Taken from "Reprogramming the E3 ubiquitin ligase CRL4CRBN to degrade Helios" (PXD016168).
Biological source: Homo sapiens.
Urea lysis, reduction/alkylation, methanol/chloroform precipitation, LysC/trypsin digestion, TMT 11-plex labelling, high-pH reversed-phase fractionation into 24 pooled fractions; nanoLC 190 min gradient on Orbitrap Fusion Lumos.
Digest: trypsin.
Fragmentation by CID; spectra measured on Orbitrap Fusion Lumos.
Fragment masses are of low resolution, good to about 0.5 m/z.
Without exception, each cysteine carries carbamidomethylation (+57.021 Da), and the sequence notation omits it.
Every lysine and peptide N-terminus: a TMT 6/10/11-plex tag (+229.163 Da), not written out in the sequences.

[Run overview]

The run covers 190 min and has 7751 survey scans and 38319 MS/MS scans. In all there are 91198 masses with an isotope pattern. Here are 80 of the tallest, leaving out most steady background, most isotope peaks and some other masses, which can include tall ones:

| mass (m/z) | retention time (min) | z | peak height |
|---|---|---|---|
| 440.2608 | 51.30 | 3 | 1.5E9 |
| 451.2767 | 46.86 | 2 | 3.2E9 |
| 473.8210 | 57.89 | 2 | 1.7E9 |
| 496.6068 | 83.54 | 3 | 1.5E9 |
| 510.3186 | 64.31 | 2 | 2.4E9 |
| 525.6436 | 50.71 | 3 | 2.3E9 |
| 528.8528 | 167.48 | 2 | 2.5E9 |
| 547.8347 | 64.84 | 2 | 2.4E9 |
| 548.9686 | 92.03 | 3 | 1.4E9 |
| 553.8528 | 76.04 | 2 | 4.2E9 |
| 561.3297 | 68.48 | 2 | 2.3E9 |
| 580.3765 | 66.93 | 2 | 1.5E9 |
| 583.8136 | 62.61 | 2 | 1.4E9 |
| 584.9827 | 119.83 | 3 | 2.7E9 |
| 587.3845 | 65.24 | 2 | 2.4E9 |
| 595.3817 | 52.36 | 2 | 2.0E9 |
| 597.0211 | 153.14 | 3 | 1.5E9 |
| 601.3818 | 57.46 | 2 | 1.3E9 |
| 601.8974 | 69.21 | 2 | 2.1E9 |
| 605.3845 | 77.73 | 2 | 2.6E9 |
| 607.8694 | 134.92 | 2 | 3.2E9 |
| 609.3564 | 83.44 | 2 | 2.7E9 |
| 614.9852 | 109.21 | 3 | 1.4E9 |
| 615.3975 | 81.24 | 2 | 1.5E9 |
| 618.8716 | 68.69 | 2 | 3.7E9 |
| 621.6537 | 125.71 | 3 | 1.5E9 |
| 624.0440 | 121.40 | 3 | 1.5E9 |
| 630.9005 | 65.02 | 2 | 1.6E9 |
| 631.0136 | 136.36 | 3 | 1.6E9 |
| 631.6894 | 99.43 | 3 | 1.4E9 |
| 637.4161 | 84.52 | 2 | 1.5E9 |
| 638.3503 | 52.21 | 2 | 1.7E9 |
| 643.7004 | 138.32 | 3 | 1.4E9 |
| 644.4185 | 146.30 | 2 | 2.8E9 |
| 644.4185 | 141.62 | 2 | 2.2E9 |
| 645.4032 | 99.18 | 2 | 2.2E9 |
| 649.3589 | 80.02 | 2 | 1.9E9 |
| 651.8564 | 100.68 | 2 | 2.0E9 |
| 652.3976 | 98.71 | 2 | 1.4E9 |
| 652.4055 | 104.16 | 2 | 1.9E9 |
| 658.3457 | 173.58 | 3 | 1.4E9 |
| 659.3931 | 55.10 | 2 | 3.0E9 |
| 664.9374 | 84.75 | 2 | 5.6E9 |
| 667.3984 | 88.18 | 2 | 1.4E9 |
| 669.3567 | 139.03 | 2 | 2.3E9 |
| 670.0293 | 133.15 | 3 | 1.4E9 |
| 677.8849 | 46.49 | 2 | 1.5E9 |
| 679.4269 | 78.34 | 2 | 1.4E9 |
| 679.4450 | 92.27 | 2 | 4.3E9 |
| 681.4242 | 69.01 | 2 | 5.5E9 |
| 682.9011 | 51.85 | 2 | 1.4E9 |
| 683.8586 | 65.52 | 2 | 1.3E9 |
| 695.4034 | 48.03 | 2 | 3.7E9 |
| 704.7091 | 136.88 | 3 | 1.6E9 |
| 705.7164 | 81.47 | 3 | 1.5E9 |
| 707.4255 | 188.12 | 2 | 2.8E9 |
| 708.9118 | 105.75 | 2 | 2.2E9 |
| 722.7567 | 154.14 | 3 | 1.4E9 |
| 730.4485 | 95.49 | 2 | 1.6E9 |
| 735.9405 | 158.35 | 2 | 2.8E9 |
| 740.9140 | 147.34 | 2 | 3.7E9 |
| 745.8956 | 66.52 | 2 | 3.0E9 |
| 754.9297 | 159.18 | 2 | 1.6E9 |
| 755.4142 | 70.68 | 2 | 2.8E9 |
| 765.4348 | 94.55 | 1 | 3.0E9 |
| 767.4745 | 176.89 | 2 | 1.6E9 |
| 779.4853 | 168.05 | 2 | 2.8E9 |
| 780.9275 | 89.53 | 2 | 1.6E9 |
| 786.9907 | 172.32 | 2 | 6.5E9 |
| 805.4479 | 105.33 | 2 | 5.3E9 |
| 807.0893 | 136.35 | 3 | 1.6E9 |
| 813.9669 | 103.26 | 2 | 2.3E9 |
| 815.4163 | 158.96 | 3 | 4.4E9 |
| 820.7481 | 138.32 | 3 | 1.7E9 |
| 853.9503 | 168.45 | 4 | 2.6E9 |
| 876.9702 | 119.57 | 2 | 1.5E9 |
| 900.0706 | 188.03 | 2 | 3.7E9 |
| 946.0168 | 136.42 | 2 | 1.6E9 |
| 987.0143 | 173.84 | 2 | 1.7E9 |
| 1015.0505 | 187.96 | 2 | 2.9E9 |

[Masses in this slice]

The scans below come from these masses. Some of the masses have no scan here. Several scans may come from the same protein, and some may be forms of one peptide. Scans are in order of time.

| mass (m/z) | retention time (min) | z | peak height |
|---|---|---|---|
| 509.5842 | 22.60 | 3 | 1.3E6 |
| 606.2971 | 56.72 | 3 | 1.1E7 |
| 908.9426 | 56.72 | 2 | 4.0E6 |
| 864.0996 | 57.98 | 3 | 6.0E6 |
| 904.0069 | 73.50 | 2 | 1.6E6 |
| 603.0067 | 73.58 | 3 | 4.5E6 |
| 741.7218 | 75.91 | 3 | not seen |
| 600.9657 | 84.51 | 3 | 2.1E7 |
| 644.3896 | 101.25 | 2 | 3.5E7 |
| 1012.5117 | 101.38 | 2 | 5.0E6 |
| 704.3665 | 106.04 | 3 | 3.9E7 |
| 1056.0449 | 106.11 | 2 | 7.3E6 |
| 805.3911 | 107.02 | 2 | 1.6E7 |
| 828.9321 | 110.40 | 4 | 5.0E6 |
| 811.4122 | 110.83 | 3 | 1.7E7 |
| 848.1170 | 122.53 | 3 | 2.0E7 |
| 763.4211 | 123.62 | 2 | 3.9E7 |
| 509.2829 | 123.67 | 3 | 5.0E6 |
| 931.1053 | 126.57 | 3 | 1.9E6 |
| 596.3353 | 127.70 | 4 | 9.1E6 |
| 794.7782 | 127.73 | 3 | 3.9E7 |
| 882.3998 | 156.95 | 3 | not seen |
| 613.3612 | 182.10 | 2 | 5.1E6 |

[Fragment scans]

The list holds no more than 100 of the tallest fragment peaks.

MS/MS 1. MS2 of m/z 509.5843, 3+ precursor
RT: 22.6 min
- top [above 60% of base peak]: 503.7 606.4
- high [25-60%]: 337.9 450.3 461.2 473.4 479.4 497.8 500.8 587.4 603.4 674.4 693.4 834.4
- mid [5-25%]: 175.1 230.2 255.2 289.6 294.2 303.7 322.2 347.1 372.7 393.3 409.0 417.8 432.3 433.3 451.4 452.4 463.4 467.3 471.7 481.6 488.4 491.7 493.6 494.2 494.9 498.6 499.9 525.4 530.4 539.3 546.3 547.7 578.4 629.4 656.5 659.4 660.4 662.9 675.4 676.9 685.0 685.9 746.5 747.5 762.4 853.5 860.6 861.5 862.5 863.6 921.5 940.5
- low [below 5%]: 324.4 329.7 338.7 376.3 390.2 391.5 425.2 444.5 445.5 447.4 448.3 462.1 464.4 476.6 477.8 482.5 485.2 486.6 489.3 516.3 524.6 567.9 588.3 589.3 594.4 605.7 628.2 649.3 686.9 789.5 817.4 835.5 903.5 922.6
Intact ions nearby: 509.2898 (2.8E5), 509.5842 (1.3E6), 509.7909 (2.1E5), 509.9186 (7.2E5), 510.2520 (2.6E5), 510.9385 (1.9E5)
Candidates, best first:
- YNVSCSHQFR (prob. 99%)
Peak identities: y1 175.1; y4^2 294.2; y2 322.2; y5^2 337.9; b1 393.3; y6^2 417.8; y3-H2O 432.3; y3-NH3 433.3; y3 450.3; y3 iso1 451.4; y7^2 461.2; a2 479.4; precursor-H2O^3 503.7; b7-H2O^2 530.4; b7^2 539.3; y9^2 567.9; a3 578.4; y4 587.4; y4 iso1 588.3; b8^2 603.4; b3 606.4; y5 674.4; b9^2 676.9; b4 693.4; y6 834.4; y6 iso1 835.5; b5 853.5; y7 921.5; y7 iso1 922.6; b6 940.5

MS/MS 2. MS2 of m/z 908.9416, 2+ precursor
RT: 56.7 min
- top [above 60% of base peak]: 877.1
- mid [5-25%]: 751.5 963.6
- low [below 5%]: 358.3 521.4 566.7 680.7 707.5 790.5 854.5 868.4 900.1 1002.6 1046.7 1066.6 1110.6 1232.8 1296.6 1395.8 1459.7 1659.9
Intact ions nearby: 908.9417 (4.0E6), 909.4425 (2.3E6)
Candidates, best first:
- QYWM(ox)PDSQCK (prob. 99%)
Peak identities: b2 521.4; b3 707.5; y4 751.5; b4 854.5; precursor-H2O^2 900.1; y6 963.6; b6 1066.6; y7 1110.6; y8 1296.6; y9 1459.7

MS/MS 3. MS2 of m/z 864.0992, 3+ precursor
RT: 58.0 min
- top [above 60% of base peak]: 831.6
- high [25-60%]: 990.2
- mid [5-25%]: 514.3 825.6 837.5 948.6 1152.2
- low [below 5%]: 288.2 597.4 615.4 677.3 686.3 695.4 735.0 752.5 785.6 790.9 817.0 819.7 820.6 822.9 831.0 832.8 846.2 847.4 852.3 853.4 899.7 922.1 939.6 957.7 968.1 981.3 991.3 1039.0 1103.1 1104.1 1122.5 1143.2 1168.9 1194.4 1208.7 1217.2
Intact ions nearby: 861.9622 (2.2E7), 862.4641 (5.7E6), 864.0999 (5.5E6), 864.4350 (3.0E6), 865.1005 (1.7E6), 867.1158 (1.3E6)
Candidates, best first:
- GSVVNVNPTNTRPQSDT(ph)PEIR (prob. 85%)
Peak identities: y2 288.2; y4 514.3; b12^2 735.0; precursor-H3PO4^3 831.6; y14-H2O^2 837.5; b7 899.7; b16-H2O^2 939.6; b16^2 948.6; b17-H3PO4^2 990.2; b19-H3PO4^2 1103.1; y9 1122.5; b19^2 1152.2; b20^2 1208.7

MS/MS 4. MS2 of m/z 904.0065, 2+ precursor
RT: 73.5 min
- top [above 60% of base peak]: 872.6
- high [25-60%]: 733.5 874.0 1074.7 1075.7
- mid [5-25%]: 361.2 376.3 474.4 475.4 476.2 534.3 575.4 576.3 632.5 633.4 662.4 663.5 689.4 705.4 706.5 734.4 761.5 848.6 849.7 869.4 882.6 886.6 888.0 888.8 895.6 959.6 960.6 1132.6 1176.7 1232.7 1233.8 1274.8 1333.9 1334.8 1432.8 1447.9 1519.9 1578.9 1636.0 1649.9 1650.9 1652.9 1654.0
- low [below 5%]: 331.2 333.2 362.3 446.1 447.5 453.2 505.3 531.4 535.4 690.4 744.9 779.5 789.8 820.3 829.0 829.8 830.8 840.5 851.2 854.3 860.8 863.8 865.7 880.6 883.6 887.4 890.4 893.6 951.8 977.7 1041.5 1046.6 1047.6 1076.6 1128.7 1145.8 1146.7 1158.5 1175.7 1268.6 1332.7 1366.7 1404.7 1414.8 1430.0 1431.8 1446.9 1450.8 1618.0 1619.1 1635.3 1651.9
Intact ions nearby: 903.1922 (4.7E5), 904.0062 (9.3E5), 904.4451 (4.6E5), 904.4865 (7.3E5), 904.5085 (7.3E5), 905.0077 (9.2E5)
Candidates, best first:
- MLTGTPESVQSAK (prob. 99%)
Peak identities: a1 333.2; b1 361.2; b1 iso1 362.3; y1 376.3; y2 447.5; b2 474.4; y3 534.3; y3 iso1 535.4; b3 575.4; b4 632.5; y4 662.4; y4 iso1 663.5; a5 705.4; b5 733.5; y5 761.5; y6 848.6; y7-NH3 960.6; y7 977.7; b8 1046.6; y8 1074.7; b9 1145.8; y9 1175.7; y10 1232.7; a11 1332.7; y11 1333.9; b12-NH3 1414.8; b12 1431.8; y12 1446.9

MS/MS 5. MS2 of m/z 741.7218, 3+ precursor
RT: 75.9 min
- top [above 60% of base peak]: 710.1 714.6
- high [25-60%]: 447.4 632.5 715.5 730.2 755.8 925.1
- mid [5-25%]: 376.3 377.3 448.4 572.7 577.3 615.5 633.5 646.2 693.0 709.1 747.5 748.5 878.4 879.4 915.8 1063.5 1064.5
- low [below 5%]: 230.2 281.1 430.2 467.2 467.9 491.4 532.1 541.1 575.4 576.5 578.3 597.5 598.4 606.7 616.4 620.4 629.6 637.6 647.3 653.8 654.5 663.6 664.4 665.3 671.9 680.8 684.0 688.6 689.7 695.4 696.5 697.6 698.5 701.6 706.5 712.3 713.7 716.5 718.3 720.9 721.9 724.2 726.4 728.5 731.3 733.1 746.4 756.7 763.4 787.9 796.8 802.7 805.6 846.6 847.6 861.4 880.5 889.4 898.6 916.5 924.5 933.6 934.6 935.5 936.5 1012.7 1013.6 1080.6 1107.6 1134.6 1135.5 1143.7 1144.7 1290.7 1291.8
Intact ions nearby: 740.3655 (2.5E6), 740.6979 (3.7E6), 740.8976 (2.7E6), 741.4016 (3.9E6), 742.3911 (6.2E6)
Candidates, best first:
- VNATVPSNMM(ox)SVN(deam)GQAK (prob. 80%)
- VNATVPSNMM(ox)SVNGQ(deam)AK (prob. 10%)
Peak identities, assuming the first: y1 376.3; y1 iso1 377.3; y2 447.4; y2 iso1 448.4; y8^2 541.1; b9^2 572.7; y3 575.4; y3 iso1 576.5; y4 632.5; y4 iso1 633.5; b10^2 646.2; y10^2 663.6; b5-H2O 696.5; b5 714.6; b5 iso1 715.5; b12-H2O^2 730.2; y5 747.5; y12^2 755.8; y7-NH3 916.5; y7 933.6; y7 iso1 934.6; b8 1012.7; y8-NH3 1063.5; y8 1080.6; b9 1143.7; b10 1290.7

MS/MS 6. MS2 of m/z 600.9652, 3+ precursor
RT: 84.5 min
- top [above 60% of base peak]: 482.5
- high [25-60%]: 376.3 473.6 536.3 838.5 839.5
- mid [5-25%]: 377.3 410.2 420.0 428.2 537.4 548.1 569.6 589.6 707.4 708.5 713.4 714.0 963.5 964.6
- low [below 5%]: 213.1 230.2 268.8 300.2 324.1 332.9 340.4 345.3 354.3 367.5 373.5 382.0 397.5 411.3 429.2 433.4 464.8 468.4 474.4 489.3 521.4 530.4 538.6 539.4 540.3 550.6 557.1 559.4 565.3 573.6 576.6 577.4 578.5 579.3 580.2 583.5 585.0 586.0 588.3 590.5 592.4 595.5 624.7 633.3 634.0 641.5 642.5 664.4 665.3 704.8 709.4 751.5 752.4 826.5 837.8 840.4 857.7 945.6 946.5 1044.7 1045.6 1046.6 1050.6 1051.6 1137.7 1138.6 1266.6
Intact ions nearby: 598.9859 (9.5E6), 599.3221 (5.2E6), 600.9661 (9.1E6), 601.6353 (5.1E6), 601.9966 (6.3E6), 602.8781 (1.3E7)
Compared with scan 2, this peptide measures about 15.99 Da lighter. Recurring here: that scan's b2, b3 and y6. Shifted by that mass: scan 2's b4 to 838.5, b6 to 1050.6.
Candidates, best first:
- QYWMPDSQCK (prob. 99%)
Peak identities: y2^2 268.8; y3^2 332.9; y1 376.3; y1 iso1 377.3; y6-H2O^2 473.6; y6^2 482.5; b2 521.4; y2 536.3; y2 iso1 537.4; y7^2 548.1; b7^2 569.6; b8^2 633.3; y3 664.4; b3 707.4; b4 838.5; y6-NH3 946.5; y6 963.5; b6 1050.6

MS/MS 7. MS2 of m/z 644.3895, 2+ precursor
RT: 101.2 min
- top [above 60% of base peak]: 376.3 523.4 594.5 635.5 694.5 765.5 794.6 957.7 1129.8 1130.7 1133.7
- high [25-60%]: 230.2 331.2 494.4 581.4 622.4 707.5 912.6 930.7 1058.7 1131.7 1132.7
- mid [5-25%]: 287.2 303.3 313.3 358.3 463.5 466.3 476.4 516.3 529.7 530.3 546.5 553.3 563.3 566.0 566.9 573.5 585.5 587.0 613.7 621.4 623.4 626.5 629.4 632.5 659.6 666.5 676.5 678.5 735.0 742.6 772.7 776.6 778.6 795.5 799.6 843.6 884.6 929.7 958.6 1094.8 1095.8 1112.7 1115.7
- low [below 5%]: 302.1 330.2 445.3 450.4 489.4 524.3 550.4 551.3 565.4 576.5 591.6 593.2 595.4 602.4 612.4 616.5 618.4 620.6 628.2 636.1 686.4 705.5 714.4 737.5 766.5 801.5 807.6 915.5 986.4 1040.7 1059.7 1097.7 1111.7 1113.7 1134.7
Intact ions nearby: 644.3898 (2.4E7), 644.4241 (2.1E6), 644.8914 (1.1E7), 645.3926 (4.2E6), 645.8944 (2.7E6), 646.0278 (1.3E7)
Candidates, best first:
- TYSLAFK (prob. 99%)
Peak identities: a1 303.3; b1 331.2; y1-H2O 358.3; y1 376.3; a2 466.3; b2-H2O 476.4; b2 494.4; y2 523.4; y2 iso1 524.3; a3 553.3; b3-H2O 563.3; y3-H2O 576.5; b3 581.4; y3 594.5; y3 iso1 595.4; precursor-H2O^2 635.5; a4 666.5; b4-H2O 676.5; b4 694.5; y4 707.5; a5 737.5; b5 765.5; b5 iso1 766.5; y5-H2O 776.6; y5 794.6; y5 iso1 795.5; a6 884.6; b6 912.6; y6 957.7; y6 iso1 958.6

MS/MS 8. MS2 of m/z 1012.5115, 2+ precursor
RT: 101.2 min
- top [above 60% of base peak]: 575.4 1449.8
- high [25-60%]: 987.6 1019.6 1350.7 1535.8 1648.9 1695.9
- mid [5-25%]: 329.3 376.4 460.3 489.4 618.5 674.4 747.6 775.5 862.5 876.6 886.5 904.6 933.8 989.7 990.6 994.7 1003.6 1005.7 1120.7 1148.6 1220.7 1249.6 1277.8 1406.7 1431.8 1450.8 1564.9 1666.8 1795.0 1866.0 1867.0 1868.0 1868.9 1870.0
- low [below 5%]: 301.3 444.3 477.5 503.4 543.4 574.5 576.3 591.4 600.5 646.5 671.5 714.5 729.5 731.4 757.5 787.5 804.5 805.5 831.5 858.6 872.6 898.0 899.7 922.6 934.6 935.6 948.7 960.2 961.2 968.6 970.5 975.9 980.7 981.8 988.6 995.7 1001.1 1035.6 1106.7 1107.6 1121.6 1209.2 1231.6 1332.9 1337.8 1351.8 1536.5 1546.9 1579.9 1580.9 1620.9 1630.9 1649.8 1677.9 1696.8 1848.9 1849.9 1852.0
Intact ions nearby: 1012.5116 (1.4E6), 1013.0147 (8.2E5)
Candidates, best first:
- VMDVTEDEEEEIK (prob. 99%)
Peak identities: a1 301.3; b1 329.3; y1 376.4; b2 460.3; y2 489.4; y6^2 503.4; b3 575.4; b3 iso1 576.3; y3-H2O 600.5; y3 618.5; a4 646.5; b4 674.4; y4-H2O 729.5; y4 747.6; b5-H2O 757.5; b5 775.5; y5-H2O 858.6; y5 876.6; b6-H2O 886.5; b6 904.6; y6-H2O 987.6; precursor-H2O^2 1003.6; y6 1005.7; b7 1019.6; y7 1120.7; y7 iso1 1121.6; b8 1148.6; y8-H2O 1231.6; y8 1249.6; b9 1277.8; y9 1350.7; y9 iso1 1351.8; b10 1406.7; y10-H2O 1431.8; y10 1449.8; y10 iso1 1450.8; b11 1535.8; y11-H2O 1546.9; y11 1564.9; a12 1620.9; b12-H2O 1630.9; b12 1648.9; b12 iso1 1649.8; y12-H2O 1677.9; y12 1695.9; y12 iso1 1696.8

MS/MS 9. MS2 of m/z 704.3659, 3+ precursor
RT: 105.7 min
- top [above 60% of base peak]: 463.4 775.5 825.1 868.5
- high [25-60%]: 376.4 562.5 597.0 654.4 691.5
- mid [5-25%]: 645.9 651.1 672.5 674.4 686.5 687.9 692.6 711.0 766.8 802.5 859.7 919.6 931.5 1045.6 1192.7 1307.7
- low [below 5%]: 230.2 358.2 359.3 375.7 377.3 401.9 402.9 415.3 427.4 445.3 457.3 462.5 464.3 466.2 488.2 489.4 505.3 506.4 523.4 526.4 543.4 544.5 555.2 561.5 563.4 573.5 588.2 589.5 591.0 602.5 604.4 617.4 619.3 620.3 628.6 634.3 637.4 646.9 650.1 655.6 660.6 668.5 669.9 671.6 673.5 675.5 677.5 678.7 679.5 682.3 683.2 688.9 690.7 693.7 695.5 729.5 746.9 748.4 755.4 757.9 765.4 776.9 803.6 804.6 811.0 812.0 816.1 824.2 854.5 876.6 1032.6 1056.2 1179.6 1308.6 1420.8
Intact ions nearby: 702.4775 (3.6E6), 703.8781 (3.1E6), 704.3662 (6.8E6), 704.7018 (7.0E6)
Candidates, best first:
- GQQMQENFDIEVSK (prob. 99%)
Peak identities: y1 376.4; y1 iso1 377.3; y2 463.4; y2 iso1 464.3; b7^2 523.4; b3 543.4; y3 562.5; y3 iso1 563.4; b8^2 597.0; b9^2 654.4; y4 691.5; y4 iso1 692.6; b11-H2O^2 or b11-NH3^2 766.8; b11^2 775.5; b5 802.5; b5 iso1 803.6; y5 804.6; b12-H2O^2 816.1; b12^2 825.1; b13-H2O^2 859.7; b13^2 868.5; y6 919.6; b6 931.5; b7 1045.6; b8 1192.7; b9 1307.7; b9 iso1 1308.6; b10 1420.8

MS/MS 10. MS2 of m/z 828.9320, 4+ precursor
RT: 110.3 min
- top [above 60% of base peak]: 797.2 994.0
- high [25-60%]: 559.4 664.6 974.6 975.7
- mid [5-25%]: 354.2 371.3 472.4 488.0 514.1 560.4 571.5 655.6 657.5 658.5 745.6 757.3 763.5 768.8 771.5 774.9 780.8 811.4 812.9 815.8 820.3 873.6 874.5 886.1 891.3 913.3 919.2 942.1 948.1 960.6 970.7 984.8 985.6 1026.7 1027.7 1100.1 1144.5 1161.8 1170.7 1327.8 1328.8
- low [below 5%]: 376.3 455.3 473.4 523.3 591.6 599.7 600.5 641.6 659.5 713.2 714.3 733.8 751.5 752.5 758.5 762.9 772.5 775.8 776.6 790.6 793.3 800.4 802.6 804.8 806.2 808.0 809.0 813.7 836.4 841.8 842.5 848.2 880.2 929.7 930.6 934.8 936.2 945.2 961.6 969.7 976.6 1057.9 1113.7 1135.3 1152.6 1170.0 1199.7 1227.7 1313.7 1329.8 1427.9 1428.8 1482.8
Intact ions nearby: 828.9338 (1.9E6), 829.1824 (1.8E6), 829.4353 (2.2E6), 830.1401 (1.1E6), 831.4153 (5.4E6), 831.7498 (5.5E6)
Candidates, best first:
- NQVSSQTPQQPPTSTFQNSPSALVSTPVR (prob. 99%)
Peak identities: y3-NH3 354.2; y3 371.3; y4 or b2 472.4; b7^2 488.0; y10^2 514.1; y5 559.4; y5 iso1 560.4; b3 571.5; y6 or b4 658.5; b10^2 664.6; b5 745.6; y7 771.5; y7 iso1 772.5; y15^2 802.6; b6 873.6; b6 iso1 874.5; y9 929.7; y18^2 945.2; b7 974.6; b7 iso1 975.7; y19-H2O^2 984.8; y19^2 994.0; y10 1026.7; y10 iso1 1027.7; y11 1113.7; b19^2 1144.5; b9 1199.7; b10 1327.8

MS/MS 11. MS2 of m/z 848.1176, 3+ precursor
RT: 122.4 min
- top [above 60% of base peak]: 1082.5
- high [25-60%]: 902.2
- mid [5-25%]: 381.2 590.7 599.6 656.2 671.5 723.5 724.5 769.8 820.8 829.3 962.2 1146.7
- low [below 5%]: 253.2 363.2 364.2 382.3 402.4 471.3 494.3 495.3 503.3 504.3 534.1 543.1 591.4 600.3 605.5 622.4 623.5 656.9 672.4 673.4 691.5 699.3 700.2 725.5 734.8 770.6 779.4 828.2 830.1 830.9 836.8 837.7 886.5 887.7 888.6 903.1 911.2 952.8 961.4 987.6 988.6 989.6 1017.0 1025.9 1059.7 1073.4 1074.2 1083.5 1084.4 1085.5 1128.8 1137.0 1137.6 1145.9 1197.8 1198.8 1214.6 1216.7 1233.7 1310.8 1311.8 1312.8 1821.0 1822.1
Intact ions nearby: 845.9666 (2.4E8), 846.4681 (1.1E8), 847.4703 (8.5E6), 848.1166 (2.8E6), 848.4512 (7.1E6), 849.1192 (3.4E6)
Candidates, best first:
- TATPAPSQTLISSATYTQIQPH (prob. 90%)
Peak identities: y2 253.2; y3-H2O 363.2; y3-NH3 364.2; y3 381.2; b3 503.3; y5 622.4; b11^2 656.2; b5 671.5; y6 723.5; b14-H2O^2 769.8; b15^2 829.3; y7 886.5; b17^2 961.4; y8 987.6; b11 1310.8

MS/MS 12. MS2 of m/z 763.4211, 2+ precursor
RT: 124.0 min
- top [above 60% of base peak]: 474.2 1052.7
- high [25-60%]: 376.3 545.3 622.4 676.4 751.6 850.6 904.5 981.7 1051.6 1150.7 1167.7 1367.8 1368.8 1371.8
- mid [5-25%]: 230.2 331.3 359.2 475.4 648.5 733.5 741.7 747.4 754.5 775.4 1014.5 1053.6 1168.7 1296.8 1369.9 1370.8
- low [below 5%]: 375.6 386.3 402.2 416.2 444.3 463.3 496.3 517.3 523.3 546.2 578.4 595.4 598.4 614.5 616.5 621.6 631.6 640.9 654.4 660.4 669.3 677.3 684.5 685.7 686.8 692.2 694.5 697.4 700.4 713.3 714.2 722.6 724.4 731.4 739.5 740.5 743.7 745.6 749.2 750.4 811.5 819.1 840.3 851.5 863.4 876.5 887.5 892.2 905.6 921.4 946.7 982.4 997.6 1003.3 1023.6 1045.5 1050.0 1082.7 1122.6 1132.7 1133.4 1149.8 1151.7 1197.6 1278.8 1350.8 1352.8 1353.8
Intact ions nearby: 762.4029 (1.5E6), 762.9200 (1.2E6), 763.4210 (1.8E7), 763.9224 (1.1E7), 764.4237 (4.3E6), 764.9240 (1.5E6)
Candidates, best first:
- EDAMVEFVK (prob. 99%)
Peak identities: a1 331.3; b1 359.2; y1 376.3; b2 474.2; y2 475.4; a3 517.3; b3 545.3; b3 iso1 546.2; y3 622.4; a4 648.5; b4 676.4; b4 iso1 677.3; y4-H2O 733.5; a5 747.4; y4 751.6; precursor-H2O^2 754.5; b5 775.4; y5 850.6; y5 iso1 851.5; a6 876.5; b6 904.5; b6 iso1 905.6; y6 981.7; b7 1051.6; y7 1052.7; y7 iso1 1053.6; a8 1122.6; b8-H2O 1132.7; b8 1150.7; b8 iso1 1151.7; y8 1167.7; y8 iso1 1168.7

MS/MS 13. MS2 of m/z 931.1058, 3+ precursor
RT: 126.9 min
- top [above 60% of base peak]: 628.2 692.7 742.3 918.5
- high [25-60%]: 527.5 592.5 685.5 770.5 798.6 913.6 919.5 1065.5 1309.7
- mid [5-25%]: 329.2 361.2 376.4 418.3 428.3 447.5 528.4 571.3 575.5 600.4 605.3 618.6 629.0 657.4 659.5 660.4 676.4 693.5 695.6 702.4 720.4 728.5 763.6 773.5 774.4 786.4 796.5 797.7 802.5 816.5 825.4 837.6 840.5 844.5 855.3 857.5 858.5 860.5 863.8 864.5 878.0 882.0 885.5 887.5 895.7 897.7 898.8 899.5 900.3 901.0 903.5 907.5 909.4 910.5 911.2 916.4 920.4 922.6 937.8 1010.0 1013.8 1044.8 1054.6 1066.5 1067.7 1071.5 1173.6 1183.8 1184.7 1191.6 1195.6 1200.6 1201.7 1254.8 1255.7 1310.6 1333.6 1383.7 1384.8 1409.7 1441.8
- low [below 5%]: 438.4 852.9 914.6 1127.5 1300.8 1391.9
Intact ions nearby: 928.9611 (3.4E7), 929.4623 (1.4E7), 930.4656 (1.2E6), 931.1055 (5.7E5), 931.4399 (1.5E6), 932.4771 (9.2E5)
Candidates, best first:
- VVVPATEEEAEVDEFPTDGEEDR (prob. 99%)
Peak identities: b1 329.2; b2 428.3; b3 527.5; b3 iso1 528.4; y5 605.3; b10^2 628.2; b11^2 692.7; b5 695.6; y6-H2O 702.4; y6 720.4; b12^2 742.3; y15-H2O^2 860.5; y8 918.5; y8 iso1 919.5; b15^2 937.8; b8 1054.6; y9 1065.5; y9 iso1 1066.5; b9 1183.8; b9 iso1 1184.7; b10 1254.8; b10 iso1 1255.7; b11 1383.7; b11 iso1 1384.8

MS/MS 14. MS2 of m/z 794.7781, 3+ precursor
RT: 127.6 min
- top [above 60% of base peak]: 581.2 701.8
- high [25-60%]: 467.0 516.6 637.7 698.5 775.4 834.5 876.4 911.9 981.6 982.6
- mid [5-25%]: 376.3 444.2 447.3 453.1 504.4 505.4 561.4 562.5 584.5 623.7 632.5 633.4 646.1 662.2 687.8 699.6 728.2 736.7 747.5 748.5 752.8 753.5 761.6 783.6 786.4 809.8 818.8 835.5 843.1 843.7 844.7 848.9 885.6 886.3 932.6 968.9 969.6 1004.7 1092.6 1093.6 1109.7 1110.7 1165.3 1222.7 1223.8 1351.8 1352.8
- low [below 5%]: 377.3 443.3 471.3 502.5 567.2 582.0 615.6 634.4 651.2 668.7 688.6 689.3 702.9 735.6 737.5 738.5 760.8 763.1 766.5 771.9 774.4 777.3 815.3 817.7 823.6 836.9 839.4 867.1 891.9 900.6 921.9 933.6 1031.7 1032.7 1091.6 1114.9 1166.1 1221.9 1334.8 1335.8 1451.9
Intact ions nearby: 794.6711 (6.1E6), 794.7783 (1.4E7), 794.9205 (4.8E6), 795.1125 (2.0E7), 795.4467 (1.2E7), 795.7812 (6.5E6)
Candidates, best first:
- QLINPHVELQFSDANAK (prob. 99%)
Peak identities: y1 376.3; y1 iso1 377.3; y2 447.3; b6^2 467.0; b2 471.3; b7^2 516.6; y3 561.4; y3 iso1 562.5; b8^2 581.2; b3 584.5; y4 632.5; b9^2 637.7; b4 698.5; b4 iso1 699.6; b10^2 701.8; y5 747.5; y5 iso1 748.5; b11^2 775.4; b12^2 818.8; y6 834.5; y6 iso1 835.5; y13^2 843.1; b13^2 876.4; b14^2 911.9; b6 932.6; b6 iso1 933.6; b15^2 968.9; y7 981.6; y7 iso1 982.6; b7 1031.7; y8-H2O 1091.6; y8 1109.7; y8 iso1 1110.7; y9 1222.7; y9 iso1 1223.8; y10 1351.8

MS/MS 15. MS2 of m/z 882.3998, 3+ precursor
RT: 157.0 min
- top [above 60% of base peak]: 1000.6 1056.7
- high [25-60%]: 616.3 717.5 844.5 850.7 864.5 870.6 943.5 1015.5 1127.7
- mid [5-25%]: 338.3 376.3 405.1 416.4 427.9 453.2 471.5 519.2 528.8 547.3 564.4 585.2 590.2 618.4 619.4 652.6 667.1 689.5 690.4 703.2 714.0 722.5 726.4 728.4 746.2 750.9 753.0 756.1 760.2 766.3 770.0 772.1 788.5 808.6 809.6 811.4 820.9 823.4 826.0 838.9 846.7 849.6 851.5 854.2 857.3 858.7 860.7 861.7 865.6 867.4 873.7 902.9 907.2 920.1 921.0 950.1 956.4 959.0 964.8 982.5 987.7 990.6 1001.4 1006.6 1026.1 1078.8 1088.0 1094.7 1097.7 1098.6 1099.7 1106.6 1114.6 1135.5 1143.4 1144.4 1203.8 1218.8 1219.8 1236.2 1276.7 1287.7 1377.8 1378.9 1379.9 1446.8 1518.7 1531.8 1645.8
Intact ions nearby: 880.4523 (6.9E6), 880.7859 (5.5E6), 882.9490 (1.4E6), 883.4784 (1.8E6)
Candidates, best first:
- WMAPEVIACDENPDATYDYR (prob. 99%)
Peak identities: y2 338.3; b1 416.4; y3 453.2; b2 547.3; y4 616.3; b3 618.4; b3 iso1 619.4; y5 717.5; y12^2 760.2; y6 788.5; b12^2 823.4; b5 844.5; b6 943.5; y8-H2O 982.5; y8 1000.6; y8 iso1 1001.4; b16^2 1015.5; b7 1056.7; b17-H2O^2 1088.0; y19-H2O^2 1106.6; y9 1114.6; b8 1127.7; b19^2 1236.2; b9 1287.7; y12 1518.7; b11 1531.8; b12 1645.8

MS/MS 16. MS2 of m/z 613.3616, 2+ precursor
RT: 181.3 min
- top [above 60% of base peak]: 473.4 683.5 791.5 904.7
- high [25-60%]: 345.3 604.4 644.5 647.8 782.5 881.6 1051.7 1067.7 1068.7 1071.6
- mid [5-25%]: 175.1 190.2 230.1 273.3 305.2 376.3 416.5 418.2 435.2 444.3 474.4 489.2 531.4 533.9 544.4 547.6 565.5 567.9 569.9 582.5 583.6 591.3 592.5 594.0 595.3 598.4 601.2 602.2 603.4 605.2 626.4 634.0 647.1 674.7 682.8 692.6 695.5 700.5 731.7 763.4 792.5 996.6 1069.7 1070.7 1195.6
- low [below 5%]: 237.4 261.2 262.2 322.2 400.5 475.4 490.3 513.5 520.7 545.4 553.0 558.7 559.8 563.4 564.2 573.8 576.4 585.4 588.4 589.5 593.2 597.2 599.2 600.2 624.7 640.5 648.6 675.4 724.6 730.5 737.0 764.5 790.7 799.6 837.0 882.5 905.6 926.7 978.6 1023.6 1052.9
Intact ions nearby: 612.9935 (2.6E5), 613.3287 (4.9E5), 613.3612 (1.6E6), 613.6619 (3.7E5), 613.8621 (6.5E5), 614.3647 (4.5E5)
Candidates, best first:
- DVSLFLFR (prob. 99%)
Peak identities: y1 175.1; y2-NH3 305.2; y2 322.2; b1 345.3; y3 435.2; b2 444.3; b3 531.4; y4-NH3 565.5; y4 582.5; precursor-H2O^2 604.4; b4-H2O 626.4; b4 644.5; y5 695.5; y6 782.5; b5 791.5; b5 iso1 792.5; y7 881.6; y7 iso1 882.5; b6 904.7; b6 iso1 905.6; b7 1051.7

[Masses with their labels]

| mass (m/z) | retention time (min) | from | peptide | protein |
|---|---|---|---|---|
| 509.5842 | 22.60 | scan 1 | YNVSCSHQFR | PHC1 |
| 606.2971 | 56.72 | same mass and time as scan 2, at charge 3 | QYWM(ox)PDSQCK | PIKFYVE |
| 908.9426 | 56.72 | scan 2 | QYWM(ox)PDSQCK | PIKFYVE |
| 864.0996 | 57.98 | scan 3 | GSVVNVNPTNTRPQSDT(ph)PEIR | MAP4K4 |
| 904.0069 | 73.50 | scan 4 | MLTGTPESVQSAK | FUBP1 |
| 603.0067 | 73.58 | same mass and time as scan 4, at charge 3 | MLTGTPESVQSAK | FUBP1 |
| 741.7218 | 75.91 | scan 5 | VNATVPSNMM(ox)SVN(deam)GQAK (site uncertain) | ACBD3 |
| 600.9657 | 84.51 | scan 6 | QYWMPDSQCK | PIKFYVE |
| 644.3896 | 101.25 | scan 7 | TYSLAFK | PIKFYVE |
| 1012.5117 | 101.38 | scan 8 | VMDVTEDEEEEIK | MAP4K4 (or a close relative) |
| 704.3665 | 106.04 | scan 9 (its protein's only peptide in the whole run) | GQQMQENFDIEVSK | DDHD1 (rests on one peptide) |
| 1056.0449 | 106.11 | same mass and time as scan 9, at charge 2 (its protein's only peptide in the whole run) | GQQMQENFDIEVSK | DDHD1 (rests on one peptide) |
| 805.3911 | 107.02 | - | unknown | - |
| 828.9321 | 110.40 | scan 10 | NQVSSQTPQQPPTSTFQNSPSALVSTPVR | NCOR1 |
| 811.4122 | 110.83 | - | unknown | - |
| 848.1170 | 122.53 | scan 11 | TATPAPSQTLISSATYTQIQPH | PHC1 |
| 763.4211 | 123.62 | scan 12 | EDAMVEFVK | ACBD3 |
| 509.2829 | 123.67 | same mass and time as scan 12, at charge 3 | EDAMVEFVK | ACBD3 |
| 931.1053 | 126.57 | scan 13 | VVVPATEEEAEVDEFPTDGEEDR | a variant or close relative of PES1 |
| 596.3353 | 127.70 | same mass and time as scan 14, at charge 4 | QLINPHVELQFSDANAK | PIKFYVE |
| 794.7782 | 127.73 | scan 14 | QLINPHVELQFSDANAK | PIKFYVE |
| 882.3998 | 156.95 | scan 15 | WMAPEVIACDENPDATYDYR | MAP4K4 (or a close relative) |
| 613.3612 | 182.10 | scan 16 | DVSLFLFR | RAD17 |

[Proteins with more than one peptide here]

- Scans 1 and 11: 2 peptides of Polyhomeotic-like protein 1 (PHC1, P78364). These scans cover residues 356-377 and 827-836 of its 1004 residues.
- Scans 2, 6, 7 and 14: 3 peptides of 1-phosphatidylinositol 3-phosphate 5-kinase (PIKFYVE, Q9Y2I7). These scans cover residues 153-162, 1040-1046 and 1803-1819 of its 2098 residues.
- Scans 3, 8 and 15: 3 peptides of Mitogen-activated protein kinase kinase kinase kinase 4 (MAP4K4, O95819). These scans cover residues 55-67, 194-213 and 899-919 of its 1239 residues. 2 of the peptides could also come from a close relative.
- Scans 5 and 12: 2 peptides of Golgi resident protein GCP60 (ACBD3, Q9H3P7). These scans cover residues 155-163 and 323-339 of its 528 residues.